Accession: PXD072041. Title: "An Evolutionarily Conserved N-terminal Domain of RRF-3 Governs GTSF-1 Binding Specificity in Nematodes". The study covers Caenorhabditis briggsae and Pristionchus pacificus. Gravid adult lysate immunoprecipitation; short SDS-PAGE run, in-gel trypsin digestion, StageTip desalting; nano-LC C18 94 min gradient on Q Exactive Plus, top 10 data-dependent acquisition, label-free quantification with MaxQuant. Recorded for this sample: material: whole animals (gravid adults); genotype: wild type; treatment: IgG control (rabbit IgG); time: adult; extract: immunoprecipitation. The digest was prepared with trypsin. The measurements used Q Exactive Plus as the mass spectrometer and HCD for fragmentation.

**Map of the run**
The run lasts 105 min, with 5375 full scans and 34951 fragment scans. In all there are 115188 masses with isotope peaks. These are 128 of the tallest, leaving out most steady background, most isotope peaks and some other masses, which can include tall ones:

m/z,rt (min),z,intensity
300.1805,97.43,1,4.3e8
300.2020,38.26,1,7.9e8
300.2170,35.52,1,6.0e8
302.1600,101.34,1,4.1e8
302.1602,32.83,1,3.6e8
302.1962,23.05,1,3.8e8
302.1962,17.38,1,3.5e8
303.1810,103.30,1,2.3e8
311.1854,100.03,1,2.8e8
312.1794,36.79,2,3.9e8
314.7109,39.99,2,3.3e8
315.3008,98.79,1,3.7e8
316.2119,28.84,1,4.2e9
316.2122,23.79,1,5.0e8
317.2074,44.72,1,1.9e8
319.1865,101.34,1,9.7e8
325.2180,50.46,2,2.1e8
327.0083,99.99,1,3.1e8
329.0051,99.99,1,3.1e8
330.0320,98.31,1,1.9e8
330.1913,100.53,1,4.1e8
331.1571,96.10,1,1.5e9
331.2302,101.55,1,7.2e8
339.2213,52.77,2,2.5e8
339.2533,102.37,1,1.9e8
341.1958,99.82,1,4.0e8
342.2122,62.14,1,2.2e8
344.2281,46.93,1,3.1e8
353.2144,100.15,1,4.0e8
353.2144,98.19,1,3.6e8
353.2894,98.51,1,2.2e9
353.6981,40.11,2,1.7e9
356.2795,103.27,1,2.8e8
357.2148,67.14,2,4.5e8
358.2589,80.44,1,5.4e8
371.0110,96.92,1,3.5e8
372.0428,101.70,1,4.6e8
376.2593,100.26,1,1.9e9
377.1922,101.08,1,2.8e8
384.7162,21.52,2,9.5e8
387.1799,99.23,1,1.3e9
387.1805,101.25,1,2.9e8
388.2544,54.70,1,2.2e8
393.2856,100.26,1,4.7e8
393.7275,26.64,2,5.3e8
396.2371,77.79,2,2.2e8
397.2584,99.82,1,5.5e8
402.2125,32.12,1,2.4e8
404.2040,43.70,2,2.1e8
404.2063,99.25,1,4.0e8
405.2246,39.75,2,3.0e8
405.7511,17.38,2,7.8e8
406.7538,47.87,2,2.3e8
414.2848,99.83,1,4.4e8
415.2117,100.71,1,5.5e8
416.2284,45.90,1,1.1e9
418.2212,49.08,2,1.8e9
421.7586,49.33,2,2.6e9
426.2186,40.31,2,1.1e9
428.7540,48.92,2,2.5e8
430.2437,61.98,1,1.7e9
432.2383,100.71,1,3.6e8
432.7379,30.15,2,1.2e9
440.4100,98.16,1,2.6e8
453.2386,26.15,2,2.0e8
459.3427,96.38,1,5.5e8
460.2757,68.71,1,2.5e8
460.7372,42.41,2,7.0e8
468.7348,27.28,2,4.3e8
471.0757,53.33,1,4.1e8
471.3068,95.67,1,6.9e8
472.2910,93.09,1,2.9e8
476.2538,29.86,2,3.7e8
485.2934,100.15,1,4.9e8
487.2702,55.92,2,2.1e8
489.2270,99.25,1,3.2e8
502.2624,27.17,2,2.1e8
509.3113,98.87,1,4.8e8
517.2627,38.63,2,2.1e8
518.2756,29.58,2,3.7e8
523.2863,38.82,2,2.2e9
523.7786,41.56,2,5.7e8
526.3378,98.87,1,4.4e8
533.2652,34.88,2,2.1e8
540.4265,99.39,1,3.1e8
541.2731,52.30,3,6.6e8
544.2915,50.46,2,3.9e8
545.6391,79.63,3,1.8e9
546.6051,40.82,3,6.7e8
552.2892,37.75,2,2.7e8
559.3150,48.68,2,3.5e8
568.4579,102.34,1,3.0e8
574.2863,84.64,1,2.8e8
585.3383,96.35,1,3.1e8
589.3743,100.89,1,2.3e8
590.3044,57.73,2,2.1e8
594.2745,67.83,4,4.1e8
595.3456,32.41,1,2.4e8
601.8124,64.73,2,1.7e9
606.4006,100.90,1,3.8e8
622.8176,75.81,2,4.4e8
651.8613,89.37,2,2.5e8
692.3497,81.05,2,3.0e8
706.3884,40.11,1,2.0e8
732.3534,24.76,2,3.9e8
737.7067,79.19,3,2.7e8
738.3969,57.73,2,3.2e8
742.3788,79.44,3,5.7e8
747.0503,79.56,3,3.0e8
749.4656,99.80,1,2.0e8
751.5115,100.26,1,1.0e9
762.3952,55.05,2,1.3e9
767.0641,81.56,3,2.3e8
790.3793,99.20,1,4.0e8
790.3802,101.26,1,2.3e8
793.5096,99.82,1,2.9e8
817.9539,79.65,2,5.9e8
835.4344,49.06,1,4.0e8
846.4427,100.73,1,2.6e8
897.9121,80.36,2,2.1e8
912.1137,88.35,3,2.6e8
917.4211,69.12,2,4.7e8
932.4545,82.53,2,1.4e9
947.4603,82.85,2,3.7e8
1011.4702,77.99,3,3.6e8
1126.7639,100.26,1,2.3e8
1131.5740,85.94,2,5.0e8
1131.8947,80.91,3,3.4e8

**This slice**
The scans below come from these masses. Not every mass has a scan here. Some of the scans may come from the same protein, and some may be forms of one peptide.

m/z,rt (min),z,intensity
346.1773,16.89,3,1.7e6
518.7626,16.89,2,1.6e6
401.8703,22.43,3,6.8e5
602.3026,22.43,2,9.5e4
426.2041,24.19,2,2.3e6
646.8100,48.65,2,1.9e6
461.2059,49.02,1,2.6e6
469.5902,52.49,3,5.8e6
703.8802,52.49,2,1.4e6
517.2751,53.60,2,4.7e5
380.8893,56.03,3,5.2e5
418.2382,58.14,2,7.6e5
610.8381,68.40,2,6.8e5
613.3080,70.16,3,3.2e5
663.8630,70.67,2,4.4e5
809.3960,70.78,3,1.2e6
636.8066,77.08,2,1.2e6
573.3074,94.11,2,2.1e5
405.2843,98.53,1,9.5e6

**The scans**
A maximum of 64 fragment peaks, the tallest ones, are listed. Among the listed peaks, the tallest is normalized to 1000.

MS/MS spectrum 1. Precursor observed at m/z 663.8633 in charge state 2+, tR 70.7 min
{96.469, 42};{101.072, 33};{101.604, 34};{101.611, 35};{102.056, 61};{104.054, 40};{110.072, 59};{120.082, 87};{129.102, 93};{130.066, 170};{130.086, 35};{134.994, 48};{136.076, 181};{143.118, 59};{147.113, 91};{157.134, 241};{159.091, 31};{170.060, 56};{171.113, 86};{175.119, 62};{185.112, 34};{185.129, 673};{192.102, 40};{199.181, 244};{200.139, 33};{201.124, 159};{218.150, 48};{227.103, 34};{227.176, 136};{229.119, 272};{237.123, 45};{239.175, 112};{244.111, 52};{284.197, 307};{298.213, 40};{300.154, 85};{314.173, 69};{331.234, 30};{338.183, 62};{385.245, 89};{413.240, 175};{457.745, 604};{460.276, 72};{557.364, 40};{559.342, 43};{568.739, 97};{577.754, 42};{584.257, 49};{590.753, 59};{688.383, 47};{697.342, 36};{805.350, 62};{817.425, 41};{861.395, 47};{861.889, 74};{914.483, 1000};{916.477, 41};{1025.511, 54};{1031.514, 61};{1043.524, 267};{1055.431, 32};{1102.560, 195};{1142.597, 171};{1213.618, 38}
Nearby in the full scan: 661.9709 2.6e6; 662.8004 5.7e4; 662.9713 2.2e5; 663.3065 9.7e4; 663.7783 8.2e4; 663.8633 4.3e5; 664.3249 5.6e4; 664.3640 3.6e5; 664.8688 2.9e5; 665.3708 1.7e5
Putative peptide: LAVEPEEVELAK (high)
Protein: Teg-4 (WBGene00112549, A0A2A6CC88, Pristionchus pacificus)
Annotation:
  102.056 imm E
  129.102 y_1-H2O
  130.086 y_1-NH3
  143.118 int. AV-CO
  147.113 y_1
  157.134 a_2
  171.113 int. AV
  185.129 b_2
  200.139 y_2-H2O
  201.124 y_2-NH3
  218.150 y_2
  227.103 int. EP
  229.119 int. VE
  284.197 b_3
  300.154 int. AVE
  314.173 int. ELA
  331.234 y_3
  385.245 a_4
  413.240 b_4
  457.745 y_8++
  460.276 y_4
  559.342 y_5
  584.257 int. PEEVE
  688.383 y_6
  697.342 int. PEEVEL
  817.425 y_7
  914.483 y_8
  1025.511 y_9-H2O
  1043.524 y_9
  1142.597 y_10
  1213.618 y_11

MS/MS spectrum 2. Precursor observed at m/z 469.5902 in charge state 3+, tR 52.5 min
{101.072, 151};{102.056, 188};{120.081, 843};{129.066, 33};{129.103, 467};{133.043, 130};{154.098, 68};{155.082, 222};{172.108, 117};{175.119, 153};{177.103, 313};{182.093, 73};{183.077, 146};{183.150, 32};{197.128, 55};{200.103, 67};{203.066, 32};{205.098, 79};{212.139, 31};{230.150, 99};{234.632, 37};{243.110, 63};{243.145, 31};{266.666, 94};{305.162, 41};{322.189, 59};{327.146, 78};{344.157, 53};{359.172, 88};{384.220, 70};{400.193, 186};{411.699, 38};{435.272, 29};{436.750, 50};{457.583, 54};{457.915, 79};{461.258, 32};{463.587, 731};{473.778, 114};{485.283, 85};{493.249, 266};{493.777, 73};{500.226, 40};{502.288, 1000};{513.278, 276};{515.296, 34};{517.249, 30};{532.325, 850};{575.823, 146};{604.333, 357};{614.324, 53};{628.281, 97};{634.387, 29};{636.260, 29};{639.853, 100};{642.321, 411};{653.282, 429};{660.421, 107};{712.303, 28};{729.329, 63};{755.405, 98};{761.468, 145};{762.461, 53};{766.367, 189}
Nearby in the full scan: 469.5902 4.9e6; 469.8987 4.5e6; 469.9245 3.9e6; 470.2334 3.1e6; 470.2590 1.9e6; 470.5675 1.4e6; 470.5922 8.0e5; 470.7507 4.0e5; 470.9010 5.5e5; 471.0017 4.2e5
Putative peptide: QAGFGGQTKPIFR (high)
Protein: Rpl-41 (WBGene00097721, A0A454Y1K3, Pristionchus pacificus)
Annotation:
  101.072 a_1
  120.081 imm F
  129.066 int. AG
  172.108 a_2
  175.119 y_1
  177.103 int. GF-CO
  182.093 b_2-H2O
  183.077 b_2-NH3
  200.103 b_2
  205.098 int. GF
  212.139 int. TK-H2O
  230.150 int. TK
  243.110 int. GGQ
  266.666 y_4++
  305.162 y_2-NH3
  322.189 y_2
  344.157 int. GGQT
  384.220 y_10+++
  435.272 y_3
  436.750 y_7-NH3++
  463.587 prec-H2O+++
  473.778 y_8++
  493.777 y_9-NH3++
  500.226 b_6-H2O
  502.288 y_9++
  515.296 y_4-NH3
  532.325 y_4
  575.823 y_10++
  604.333 y_11++
  628.281 b_7-H2O
  639.853 y_12++
  660.421 y_5
  729.329 b_8-H2O
  761.468 y_6
Likely co-fragmented peptide: RENIEIC(cam)GNFR [z=3] - b_3 400.193, y_4 493.249, b_4 513.278, b_5 642.321, y_5 653.282, b_6 755.405, y_6 766.367

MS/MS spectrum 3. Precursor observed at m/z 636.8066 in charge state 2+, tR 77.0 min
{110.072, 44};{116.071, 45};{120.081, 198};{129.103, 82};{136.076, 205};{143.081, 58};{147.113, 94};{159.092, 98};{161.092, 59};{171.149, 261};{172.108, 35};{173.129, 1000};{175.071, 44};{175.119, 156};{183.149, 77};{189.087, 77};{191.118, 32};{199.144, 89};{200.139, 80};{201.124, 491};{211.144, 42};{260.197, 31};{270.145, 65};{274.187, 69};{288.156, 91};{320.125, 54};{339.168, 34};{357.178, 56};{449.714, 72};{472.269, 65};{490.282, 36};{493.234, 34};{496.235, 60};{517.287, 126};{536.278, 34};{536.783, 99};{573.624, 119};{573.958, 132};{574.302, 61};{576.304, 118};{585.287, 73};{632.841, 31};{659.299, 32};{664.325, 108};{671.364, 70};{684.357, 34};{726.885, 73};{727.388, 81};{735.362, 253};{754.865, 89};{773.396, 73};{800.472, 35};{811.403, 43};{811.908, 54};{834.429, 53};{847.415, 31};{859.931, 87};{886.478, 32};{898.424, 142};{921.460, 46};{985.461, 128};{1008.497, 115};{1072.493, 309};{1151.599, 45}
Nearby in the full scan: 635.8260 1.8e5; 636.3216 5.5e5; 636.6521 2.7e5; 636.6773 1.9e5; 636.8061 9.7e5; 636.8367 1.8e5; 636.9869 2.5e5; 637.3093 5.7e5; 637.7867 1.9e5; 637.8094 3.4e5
Putative peptide: not identified

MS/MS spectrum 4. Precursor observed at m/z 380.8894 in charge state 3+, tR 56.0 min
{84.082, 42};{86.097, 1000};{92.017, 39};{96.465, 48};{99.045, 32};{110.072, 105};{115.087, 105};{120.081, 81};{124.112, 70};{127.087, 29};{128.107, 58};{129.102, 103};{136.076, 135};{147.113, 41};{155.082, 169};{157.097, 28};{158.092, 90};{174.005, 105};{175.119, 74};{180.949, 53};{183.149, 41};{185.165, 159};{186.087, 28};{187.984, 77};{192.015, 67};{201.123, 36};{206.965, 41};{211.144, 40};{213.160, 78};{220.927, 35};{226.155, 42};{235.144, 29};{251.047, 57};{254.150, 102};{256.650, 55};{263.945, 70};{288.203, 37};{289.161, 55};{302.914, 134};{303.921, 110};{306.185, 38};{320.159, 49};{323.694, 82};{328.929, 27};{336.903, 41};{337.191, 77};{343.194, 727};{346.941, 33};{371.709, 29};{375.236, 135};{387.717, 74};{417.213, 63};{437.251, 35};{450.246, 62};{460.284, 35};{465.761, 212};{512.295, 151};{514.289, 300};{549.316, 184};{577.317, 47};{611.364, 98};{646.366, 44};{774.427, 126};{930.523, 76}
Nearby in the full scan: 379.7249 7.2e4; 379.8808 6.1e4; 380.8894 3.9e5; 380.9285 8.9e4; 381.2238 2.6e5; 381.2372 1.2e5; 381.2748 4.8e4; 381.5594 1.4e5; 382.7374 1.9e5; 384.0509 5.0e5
Putative peptide: IPGVYVHSLR (high)
Protein: Palmitoyl-protein thioesterase 1 (WBGene00118717, A0A2A6CG74, Pristionchus pacificus)
Annotation:
  86.097 imm L/I
  110.072 imm H
  127.087 int. PG-CO
  129.102 int. GV-CO
  136.076 imm Y
  155.082 int. PG
  157.097 int. GV
  158.092 y_1-NH3
  175.119 y_1
  183.149 a_2
  201.123 int. SL
  211.144 b_2
  254.150 int. PGV
  256.650 y_4++
  288.203 y_2
  306.185 y_5++
  320.159 int. GVY
  343.194 y_9+++
  375.236 y_3
  387.717 y_6++
  417.213 int. PGVY
  437.251 y_7++
  465.761 y_8++
  512.295 y_4
  514.289 y_9++
  611.364 y_5
  774.427 y_6
  930.523 y_8

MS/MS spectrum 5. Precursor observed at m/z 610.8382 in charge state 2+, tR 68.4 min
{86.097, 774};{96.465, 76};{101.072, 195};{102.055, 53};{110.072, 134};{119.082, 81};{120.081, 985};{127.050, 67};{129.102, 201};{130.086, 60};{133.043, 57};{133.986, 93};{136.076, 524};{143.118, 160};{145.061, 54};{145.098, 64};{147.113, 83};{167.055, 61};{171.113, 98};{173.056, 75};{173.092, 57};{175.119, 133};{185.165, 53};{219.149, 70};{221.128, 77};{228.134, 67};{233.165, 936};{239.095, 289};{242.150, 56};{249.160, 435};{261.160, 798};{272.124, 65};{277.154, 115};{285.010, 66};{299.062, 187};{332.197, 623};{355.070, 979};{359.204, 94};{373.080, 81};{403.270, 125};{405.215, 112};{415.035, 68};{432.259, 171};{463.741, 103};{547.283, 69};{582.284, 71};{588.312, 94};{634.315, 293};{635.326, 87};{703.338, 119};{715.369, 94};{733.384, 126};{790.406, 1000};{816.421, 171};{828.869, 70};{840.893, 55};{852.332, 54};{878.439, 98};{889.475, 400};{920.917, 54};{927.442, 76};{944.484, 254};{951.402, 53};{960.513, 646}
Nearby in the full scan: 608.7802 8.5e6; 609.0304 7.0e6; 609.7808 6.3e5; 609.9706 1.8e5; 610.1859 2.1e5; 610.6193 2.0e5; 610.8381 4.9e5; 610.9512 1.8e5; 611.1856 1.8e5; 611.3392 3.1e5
Putative peptide: FLAVGVSDGTVR (high)
Protein: Teg-4 (WBGene00112549, A0A2A6CC88, Pristionchus pacificus)
Annotation:
  86.097 imm L/I
  120.081 imm F
  143.118 int. AV-CO
  145.061 int. DG-CO
  171.113 int. AV
  173.056 int. DG
  175.119 y_1
  228.134 int. AVG
  233.165 a_2
  261.160 b_2
  332.197 b_3
  432.259 y_4
  547.283 y_5
  634.315 y_6
  715.369 y_7-H2O
  733.384 y_7
  790.406 y_8
  889.475 y_9
  960.513 y_10

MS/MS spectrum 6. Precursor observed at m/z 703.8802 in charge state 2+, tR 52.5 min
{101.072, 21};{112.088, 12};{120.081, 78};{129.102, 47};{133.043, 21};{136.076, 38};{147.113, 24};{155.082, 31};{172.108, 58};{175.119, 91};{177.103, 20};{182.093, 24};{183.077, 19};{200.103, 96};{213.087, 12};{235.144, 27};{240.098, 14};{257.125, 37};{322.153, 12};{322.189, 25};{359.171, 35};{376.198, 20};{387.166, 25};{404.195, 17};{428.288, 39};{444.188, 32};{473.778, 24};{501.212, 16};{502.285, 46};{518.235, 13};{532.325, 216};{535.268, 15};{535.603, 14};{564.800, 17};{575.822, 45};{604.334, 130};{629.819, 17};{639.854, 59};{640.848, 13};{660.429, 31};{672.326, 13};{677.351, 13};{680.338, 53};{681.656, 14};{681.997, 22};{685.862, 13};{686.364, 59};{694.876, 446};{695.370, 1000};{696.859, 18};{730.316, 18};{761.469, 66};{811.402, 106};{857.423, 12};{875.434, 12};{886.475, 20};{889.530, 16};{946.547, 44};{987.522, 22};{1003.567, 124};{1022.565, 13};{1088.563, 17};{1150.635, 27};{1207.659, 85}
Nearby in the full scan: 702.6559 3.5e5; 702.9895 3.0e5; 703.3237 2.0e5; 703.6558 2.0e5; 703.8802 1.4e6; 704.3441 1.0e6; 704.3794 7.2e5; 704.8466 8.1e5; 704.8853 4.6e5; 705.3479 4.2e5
The same neutral mass as scan 2, at another charge and at about the same time. Recurring here: scan 2's y_2, y_4, y_6, y_8++, y_9++, y_10++, y_11++ and y_12++.
Putative peptide: QAGFGGQTKPIFR (high)
Protein: Rpl-41 (WBGene00097721, A0A454Y1K3, Pristionchus pacificus)
Annotation:
  101.072 a_1
  112.088 imm R-NH3
  120.081 imm F
  172.108 a_2
  175.119 y_1
  182.093 b_2-H2O
  183.077 b_2-NH3
  200.103 b_2
  240.098 b_3-NH3
  257.125 b_3
  322.189 y_2
  376.198 a_4
  387.166 b_4-NH3
  404.195 b_4
  444.188 b_5-NH3
  473.778 y_8++
  501.212 b_6-NH3
  502.285 y_9++
  518.235 b_6
  532.325 y_4
  575.822 y_10++
  604.334 y_11++
  639.854 y_12++
  694.876 prec-H2O++
  695.370 prec-NH3++
  730.316 b_8-NH3
  761.469 y_6
  857.423 b_9-H2O
  875.434 b_9
  889.530 y_7
  946.547 y_8
  1003.567 y_9
  1150.635 y_10
  1207.659 y_11

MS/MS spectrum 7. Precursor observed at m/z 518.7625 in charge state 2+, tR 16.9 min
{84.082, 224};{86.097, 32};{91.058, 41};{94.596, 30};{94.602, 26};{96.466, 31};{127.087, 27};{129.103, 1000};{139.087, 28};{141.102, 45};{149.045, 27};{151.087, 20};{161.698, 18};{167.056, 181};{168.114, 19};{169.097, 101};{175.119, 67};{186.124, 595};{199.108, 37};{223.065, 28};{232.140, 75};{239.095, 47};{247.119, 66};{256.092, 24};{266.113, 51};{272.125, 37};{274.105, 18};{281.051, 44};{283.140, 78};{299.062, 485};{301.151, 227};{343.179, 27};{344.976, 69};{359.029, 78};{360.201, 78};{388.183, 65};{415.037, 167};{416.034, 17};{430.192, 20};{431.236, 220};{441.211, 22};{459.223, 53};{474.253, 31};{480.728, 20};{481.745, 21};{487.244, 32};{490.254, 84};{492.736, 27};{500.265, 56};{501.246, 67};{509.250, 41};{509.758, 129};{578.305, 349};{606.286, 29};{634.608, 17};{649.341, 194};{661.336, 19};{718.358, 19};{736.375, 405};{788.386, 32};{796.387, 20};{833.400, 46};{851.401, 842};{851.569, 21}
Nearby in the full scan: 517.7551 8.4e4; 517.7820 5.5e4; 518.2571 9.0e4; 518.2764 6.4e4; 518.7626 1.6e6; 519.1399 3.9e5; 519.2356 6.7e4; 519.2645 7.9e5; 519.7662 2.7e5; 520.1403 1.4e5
Putative peptide: GKDSAFAQGR (high)
Protein: Rpl-41 (WBGene00097721, A0A454Y1K3, Pristionchus pacificus)
Annotation:
  84.082 imm K-NH3
  168.114 b_2-H2O
  169.097 b_2-NH3
  175.119 y_1
  186.124 b_2
  232.140 y_2
  256.092 int. DSA-H2O
  274.105 int. DSA
  283.140 b_3-H2O
  301.151 b_3
  360.201 y_3
  388.183 b_4
  431.236 y_4
  441.211 b_5-H2O
  459.223 b_5
  490.254 y_9++
  509.758 prec-H2O++
  578.305 y_5
  606.286 b_6
  649.341 y_6
  718.358 y_7-H2O
  736.375 y_7
  851.401 y_8

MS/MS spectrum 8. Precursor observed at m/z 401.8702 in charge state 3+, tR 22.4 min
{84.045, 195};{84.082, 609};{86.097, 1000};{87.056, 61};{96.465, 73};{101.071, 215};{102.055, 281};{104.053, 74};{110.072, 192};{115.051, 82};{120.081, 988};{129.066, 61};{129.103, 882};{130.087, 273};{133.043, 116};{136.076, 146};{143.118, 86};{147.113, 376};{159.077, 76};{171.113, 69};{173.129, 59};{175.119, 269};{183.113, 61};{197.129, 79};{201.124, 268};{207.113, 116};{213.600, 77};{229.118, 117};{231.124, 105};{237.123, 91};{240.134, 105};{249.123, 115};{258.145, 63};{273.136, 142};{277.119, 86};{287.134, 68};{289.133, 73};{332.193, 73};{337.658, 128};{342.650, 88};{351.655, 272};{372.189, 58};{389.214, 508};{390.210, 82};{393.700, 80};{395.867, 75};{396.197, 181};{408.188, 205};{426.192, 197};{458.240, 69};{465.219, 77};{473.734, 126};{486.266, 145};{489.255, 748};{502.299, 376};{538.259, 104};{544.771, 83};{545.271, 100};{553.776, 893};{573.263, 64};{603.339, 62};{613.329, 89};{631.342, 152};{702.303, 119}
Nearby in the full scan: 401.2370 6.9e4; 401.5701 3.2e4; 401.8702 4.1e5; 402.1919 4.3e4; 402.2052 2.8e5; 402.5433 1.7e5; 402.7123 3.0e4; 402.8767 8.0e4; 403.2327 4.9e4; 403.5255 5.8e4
Putative peptide: C(cam)KHFELGGQK (high)
Protein: Rpl-41 (WBGene00097721, A0A454Y1K3, Pristionchus pacificus)
Annotation:
  84.045 imm E-H2O
  84.082 imm K-NH3
  86.097 imm L/I
  87.056 int. GG-CO
  101.071 imm Q
  102.055 imm E
  110.072 imm H
  115.051 int. GG
  120.081 imm F
  129.103 y_1-H2O
  130.087 y_1-NH3
  133.043 a_1
  143.118 int. LG-CO
  147.113 y_1
  171.113 int. LG
  213.600 b_3++
  249.123 int. FE-CO
  258.145 y_2-NH3
  277.119 int. FE
  287.134 b_4++
  289.133 b_2
  332.193 y_3
  342.650 b_5-H2O++
  351.655 b_5++
  372.189 y_4-NH3
  389.214 y_4
  395.867 prec-H2O+++
  396.197 prec-NH3+++
  426.192 b_3
  458.240 y_8++
  465.219 b_8++
  502.299 y_5
  573.263 b_4
  613.329 y_6-H2O
  631.342 y_6
  702.303 b_5

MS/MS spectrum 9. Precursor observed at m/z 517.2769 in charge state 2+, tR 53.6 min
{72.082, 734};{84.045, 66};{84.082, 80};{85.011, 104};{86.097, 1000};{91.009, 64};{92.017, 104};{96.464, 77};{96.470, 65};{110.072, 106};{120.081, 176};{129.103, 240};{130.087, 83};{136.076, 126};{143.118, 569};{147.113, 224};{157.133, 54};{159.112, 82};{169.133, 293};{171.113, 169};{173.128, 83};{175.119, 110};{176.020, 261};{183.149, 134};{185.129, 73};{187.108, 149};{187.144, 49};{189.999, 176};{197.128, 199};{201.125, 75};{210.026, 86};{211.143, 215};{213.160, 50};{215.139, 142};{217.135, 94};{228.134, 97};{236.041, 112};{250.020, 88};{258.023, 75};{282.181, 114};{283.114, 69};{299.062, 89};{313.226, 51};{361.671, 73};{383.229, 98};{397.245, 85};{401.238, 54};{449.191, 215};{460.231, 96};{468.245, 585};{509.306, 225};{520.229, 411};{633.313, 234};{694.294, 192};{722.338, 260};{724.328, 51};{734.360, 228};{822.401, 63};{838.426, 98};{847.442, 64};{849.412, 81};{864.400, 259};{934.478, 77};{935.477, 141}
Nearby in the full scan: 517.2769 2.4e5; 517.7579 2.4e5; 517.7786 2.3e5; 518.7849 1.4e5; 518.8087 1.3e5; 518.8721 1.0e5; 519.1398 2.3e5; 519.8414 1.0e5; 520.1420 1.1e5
Putative peptide: VSLTIAGGC(cam)R (high)
Protein: GDP-Man:Man(3)GlcNAc(2)-PP-Dol alpha-1,2-mannosyltransferase (WBGene00109372, A0A2A6BJ61, Pristionchus pacificus)
Annotation:
  72.082 imm V
  86.097 imm L/I
  159.112 a_2
  175.119 y_1
  187.108 b_2
  282.181 b_3-H2O
  383.229 b_4-H2O
  401.238 b_4
  449.191 y_4
  520.229 y_5
  633.313 y_6
  734.360 y_7
  847.442 y_8
  934.478 y_9

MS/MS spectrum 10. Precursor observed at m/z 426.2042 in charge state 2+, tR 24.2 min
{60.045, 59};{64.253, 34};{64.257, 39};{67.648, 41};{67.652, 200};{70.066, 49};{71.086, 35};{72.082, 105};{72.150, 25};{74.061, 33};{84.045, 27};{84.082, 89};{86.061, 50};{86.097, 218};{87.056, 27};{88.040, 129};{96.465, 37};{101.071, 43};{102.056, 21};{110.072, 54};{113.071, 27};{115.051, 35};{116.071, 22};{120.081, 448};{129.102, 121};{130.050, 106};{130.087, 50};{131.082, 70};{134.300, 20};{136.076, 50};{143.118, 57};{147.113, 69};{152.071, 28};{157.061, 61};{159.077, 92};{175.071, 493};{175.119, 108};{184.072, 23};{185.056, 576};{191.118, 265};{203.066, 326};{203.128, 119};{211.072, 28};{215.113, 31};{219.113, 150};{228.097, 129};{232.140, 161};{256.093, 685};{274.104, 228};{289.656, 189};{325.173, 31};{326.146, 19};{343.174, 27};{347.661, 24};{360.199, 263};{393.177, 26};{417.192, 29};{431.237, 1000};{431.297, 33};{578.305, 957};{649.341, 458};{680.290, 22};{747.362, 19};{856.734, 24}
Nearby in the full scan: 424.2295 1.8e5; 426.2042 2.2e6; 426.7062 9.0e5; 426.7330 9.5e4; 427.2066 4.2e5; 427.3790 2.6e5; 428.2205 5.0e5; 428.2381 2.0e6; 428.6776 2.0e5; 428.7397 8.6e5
Compared with scan 7, the neutral mass is about 185.12 Da lighter. Recurring here: that scan's y_1, y_2, y_3, y_4, y_5 and y_6. Moved by the same mass: that scan's b_4 to 203.066 (b_2 here), b_5 to 274.104 (b_3 here).
Putative peptide: DSAFAQGR (high)
Protein: Rpl-41 (WBGene00097721, A0A454Y1K3, Pristionchus pacificus)
Annotation:
  60.045 imm S
  84.045 imm Q-NH3
  88.040 a_1
  101.071 imm Q
  120.081 imm F
  131.082 int. SA-CO
  159.077 int. SA
  175.071 a_2
  175.119 y_1
  185.056 b_2-H2O
  191.118 int. AF-CO
  203.066 b_2
  215.113 y_2-NH3
  219.113 int. AF
  232.140 y_2
  256.093 b_3-H2O
  274.104 b_3
  289.656 y_5++
  325.173 y_6++
  343.174 y_3-NH3
  360.199 y_3
  431.237 y_4
  578.305 y_5
  649.341 y_6

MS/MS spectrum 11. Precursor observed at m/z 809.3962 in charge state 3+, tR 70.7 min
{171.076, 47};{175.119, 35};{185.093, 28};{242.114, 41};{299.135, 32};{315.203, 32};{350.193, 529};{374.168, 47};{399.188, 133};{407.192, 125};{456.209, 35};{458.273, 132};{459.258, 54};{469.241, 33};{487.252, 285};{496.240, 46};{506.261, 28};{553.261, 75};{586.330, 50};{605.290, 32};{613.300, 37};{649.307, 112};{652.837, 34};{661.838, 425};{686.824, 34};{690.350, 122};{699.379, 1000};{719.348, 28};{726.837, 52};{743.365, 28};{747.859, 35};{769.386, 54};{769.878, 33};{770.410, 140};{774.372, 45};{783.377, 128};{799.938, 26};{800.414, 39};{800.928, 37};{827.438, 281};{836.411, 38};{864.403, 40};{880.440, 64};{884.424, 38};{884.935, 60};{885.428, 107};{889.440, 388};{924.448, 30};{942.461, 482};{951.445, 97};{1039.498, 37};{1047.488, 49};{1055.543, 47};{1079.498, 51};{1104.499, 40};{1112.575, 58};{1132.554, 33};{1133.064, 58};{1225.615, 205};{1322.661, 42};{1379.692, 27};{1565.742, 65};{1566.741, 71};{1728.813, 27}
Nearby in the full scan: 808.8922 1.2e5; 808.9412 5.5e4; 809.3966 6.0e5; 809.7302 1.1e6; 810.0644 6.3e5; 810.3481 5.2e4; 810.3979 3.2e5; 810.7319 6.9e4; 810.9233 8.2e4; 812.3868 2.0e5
Putative peptide: no peptide assigned

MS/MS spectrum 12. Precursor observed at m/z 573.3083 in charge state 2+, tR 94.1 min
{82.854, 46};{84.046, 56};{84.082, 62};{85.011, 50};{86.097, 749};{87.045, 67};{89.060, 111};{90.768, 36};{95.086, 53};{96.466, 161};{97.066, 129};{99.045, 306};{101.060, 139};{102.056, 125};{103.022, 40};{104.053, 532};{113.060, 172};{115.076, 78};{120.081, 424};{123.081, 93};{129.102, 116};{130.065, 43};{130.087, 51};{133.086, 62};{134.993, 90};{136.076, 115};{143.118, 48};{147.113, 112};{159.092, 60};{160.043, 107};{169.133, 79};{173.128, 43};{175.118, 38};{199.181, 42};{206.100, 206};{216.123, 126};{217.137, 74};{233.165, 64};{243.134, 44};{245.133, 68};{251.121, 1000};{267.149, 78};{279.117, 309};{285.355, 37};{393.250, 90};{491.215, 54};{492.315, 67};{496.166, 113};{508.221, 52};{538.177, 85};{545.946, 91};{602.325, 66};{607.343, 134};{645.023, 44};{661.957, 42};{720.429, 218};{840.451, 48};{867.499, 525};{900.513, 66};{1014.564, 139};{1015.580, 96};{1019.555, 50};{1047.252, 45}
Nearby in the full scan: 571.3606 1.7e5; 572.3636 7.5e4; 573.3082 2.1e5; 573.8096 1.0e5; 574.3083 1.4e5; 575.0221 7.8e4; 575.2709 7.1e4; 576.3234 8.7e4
Putative peptide: MFFLDVFVK (high)
Protein: Innexin (WBGene00098835, A0A2A6CCJ7, Pristionchus pacificus)
Annotation:
  84.082 imm K-NH3
  86.097 imm L/I
  104.053 imm M
  120.081 imm F
  129.102 y_1-H2O
  130.087 y_1-NH3
  147.113 y_1
  251.121 a_2
  279.117 b_2
  393.250 y_3
  492.315 y_4
  607.343 y_5
  720.429 y_6
  867.499 y_7
  1014.564 y_8

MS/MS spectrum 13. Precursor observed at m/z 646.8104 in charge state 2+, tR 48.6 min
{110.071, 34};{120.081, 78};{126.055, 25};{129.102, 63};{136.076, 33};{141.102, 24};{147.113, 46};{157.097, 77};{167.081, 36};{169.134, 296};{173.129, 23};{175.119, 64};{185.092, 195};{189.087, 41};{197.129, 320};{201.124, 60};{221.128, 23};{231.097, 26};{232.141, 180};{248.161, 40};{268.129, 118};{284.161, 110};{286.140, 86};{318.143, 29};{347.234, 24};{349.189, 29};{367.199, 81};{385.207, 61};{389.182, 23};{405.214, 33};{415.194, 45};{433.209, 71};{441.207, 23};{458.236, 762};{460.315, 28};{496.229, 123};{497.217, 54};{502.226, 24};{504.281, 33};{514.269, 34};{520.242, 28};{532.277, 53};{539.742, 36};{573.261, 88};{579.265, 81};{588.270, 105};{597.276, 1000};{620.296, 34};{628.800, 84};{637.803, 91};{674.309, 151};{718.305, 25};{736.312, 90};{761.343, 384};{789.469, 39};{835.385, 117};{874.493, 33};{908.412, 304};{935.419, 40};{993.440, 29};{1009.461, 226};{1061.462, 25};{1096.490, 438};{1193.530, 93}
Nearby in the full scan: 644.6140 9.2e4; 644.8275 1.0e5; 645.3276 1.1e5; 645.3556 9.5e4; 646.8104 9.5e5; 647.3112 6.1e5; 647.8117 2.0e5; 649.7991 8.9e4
Putative peptide: VPSTFSTDPEGR (high)
Protein: Sugar phosphate transporter domain-containing protein (WBGene00304328, A0A8R1V5P7, Pristionchus pacificus)
Annotation:
  120.081 imm F
  157.097 int. PS-CO
  167.081 int. PS-H2O
  169.134 a_2
  175.119 y_1
  185.092 int. PS
  189.087 int. ST
  197.129 b_2
  232.141 y_2
  268.129 int. PST-H2O
  284.161 b_3
  286.140 int. PST
  367.199 b_4-H2O
  385.207 b_4
  433.209 int. PSTF
  441.207 y_4-NH3
  458.236 y_4
  496.229 y_9-H2O++
  504.281 a_5
  514.269 b_5-H2O
  520.242 int. PSTFS
  532.277 b_5
  539.742 y_10-H2O++
  573.261 y_5
  588.270 y_11-H2O++
  597.276 y_11++
  637.803 prec-H2O++
  674.309 y_6
  761.343 y_7
  835.385 b_8
  908.412 y_8
  1009.461 y_9
  1096.490 y_10

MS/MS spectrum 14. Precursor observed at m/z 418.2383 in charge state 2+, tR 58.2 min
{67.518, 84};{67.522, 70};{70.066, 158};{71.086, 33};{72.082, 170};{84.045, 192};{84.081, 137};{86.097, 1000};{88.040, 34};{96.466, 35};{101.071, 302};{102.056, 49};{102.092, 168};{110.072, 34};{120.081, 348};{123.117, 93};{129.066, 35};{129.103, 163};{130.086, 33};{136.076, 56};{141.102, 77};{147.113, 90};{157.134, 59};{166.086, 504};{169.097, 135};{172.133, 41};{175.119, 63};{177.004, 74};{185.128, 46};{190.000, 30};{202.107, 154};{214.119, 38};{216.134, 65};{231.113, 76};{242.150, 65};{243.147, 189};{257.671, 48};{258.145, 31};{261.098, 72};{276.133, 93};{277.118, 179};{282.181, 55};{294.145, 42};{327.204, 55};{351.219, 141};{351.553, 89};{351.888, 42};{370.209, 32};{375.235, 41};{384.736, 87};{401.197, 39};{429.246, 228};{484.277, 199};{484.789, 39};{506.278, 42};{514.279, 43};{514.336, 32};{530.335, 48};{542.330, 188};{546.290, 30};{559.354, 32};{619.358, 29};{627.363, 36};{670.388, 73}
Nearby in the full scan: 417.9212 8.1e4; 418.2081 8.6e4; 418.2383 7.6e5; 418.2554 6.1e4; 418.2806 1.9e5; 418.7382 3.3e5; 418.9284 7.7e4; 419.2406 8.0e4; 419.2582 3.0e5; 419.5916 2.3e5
Putative peptide: SKGGVIQF (low)
Protein: Rpl-41 (WBGene00097721, A0A454Y1K3, Pristionchus pacificus), if the peptide is right
Annotation:
  72.082 imm V
  84.045 imm Q-NH3
  84.081 imm K-NH3
  86.097 imm L/I
  101.071 imm Q
  120.081 imm F
  166.086 y_1
  214.119 int. GGV
  216.134 b_2
  242.150 int. IQ
  243.147 int. KGG
  276.133 y_2-H2O
  277.118 y_2-NH3
  294.145 y_2
  327.204 int. GGVI
  429.246 b_5
  514.336 a_6
  542.330 b_6
  546.290 y_5-NH3
  670.388 b_7

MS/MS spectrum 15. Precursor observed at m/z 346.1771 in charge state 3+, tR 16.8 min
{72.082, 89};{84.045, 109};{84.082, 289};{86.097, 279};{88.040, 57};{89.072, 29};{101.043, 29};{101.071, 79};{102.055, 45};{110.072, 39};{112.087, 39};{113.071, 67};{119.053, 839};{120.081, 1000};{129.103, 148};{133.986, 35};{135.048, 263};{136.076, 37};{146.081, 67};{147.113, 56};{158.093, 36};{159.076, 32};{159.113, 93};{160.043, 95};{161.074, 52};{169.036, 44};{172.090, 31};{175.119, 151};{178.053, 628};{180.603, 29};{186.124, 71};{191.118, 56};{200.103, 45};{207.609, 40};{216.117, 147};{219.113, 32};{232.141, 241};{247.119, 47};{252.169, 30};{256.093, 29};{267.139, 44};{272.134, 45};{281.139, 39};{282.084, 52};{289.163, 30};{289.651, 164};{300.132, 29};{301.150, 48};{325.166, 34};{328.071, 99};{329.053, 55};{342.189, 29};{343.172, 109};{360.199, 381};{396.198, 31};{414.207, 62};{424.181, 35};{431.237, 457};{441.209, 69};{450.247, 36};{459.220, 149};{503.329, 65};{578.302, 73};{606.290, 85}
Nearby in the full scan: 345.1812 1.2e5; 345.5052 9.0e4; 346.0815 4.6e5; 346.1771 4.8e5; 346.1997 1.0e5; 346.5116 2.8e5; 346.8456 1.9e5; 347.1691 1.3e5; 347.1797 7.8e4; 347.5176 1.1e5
The same neutral mass as scan 7, in a different charge state and at about the same time. Shared peaks include that scan's b_3, b_5, b_6, y_1, y_2, y_3, y_4 and y_5.
Putative peptide: GKDSAFAQGR (high)
Protein: Rpl-41 (WBGene00097721, A0A454Y1K3, Pristionchus pacificus)
Annotation:
  84.045 imm Q-NH3
  84.082 imm K-NH3
  88.040 imm D
  101.071 imm Q
  112.087 imm R-NH3
  120.081 imm F
  158.093 y_1-NH3
  159.076 int. SA
  172.090 y_3-NH3++
  175.119 y_1
  180.603 y_3++
  186.124 b_2
  191.118 int. AF-CO
  200.103 int. AQ
  207.609 y_4-NH3++
  219.113 int. AF
  232.141 y_2
  281.139 y_5-NH3++
  301.150 b_3
  342.189 y_3-H2O
  343.172 y_3-NH3
  360.199 y_3
  414.207 y_4-NH3
  431.237 y_4
  441.209 b_5-H2O
  459.220 b_5
  578.302 y_5
  606.290 b_6

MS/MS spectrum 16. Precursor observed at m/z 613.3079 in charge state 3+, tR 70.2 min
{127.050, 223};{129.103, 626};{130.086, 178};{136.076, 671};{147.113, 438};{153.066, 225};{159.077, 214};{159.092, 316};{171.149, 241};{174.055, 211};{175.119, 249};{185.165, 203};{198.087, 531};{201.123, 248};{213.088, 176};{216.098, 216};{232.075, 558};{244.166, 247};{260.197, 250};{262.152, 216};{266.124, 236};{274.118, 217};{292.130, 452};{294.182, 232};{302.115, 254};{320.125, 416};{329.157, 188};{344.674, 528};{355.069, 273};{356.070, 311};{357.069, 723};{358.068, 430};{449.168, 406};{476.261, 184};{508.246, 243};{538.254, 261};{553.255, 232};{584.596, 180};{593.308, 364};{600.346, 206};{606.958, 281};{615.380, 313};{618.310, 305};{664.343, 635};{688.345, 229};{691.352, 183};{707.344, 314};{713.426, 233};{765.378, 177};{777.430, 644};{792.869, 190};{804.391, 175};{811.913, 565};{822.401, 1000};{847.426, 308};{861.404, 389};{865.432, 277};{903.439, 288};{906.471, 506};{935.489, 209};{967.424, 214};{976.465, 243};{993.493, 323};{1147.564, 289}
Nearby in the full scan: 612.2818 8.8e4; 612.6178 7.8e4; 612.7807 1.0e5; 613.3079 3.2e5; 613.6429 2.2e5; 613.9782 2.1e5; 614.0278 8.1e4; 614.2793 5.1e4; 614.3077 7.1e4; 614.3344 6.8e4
Putative peptide: GSAPLHQPDIGFNEDLK (high)
Protein: Innexin (WBGene00098835, A0A2A6CCJ7, Pristionchus pacificus)
Annotation:
  127.050 b_2-H2O
  129.103 y_1-H2O
  130.086 y_1-NH3
  147.113 y_1
  198.087 b_3-H2O
  216.098 b_3
  260.197 y_2
  476.261 int. PLHQ
  618.310 y_5
  688.345 int. PLHQPD
  691.352 b_7
  765.378 y_6
  804.391 y_7-H2O
  811.913 y_14++
  822.401 y_7
  847.426 y_15++
  903.439 b_9
  935.489 y_8
  1147.564 y_10

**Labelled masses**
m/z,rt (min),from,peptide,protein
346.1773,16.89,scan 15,GKDSAFAQGR,Rpl-41 (A0A454Y1K3)
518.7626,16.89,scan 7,GKDSAFAQGR,Rpl-41 (A0A454Y1K3)
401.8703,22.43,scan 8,C(cam)KHFELGGQK,Rpl-41 (A0A454Y1K3)
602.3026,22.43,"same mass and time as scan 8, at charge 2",C(cam)KHFELGGQK,Rpl-41 (A0A454Y1K3)
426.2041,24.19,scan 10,DSAFAQGR,Rpl-41 (A0A454Y1K3)
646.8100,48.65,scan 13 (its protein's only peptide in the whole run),VPSTFSTDPEGR,Sugar phosphate transporter domain-containing protein (A0A8R1V5P7) (rests on one peptide)
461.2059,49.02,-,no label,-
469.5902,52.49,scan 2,QAGFGGQTKPIFR,Rpl-41 (A0A454Y1K3)
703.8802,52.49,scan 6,QAGFGGQTKPIFR,Rpl-41 (A0A454Y1K3)
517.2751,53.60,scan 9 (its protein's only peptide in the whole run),VSLTIAGGC(cam)R,"GDP-Man:Man(3)GlcNAc(2)-PP-Dol alpha-1,2-mannosyltransferase (A0A2A6BJ61) (rests on one peptide)"
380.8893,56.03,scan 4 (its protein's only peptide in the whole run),IPGVYVHSLR,Palmitoyl-protein thioesterase 1 (A0A2A6CG74) (rests on one peptide)
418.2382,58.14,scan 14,SKGGVIQF (uncertain),"Rpl-41 (A0A454Y1K3), if the peptide is right"
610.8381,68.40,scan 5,FLAVGVSDGTVR,Teg-4 (A0A2A6CC88)
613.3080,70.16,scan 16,GSAPLHQPDIGFNEDLK,Innexin (A0A2A6CCJ7)
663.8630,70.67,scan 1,LAVEPEEVELAK,Teg-4 (A0A2A6CC88)
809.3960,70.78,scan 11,no label,-
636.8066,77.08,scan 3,no label,-
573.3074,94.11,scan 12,MFFLDVFVK,Innexin (A0A2A6CCJ7)
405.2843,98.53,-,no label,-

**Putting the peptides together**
- Scans 1 and 5: 2 peptides of Teg-4 (WBGene00112549, A0A2A6CC88, Pristionchus pacificus). These scans cover residues 605-616 and 820-831 of its 1016 residues.
- Scans 2, 6, 7, 8, 10 and 15: 4 peptides of Rpl-41 (WBGene00097721, A0A454Y1K3, Pristionchus pacificus). These scans cover residues 30-39, 46-58 and 87-96 of its 105 residues. Scan 14 may belong here too.
- Scans 12 and 16: 2 peptides of Innexin (WBGene00098835, A0A2A6CCJ7, Pristionchus pacificus). These scans cover residues 1-9 and 375-391 of its 395 residues.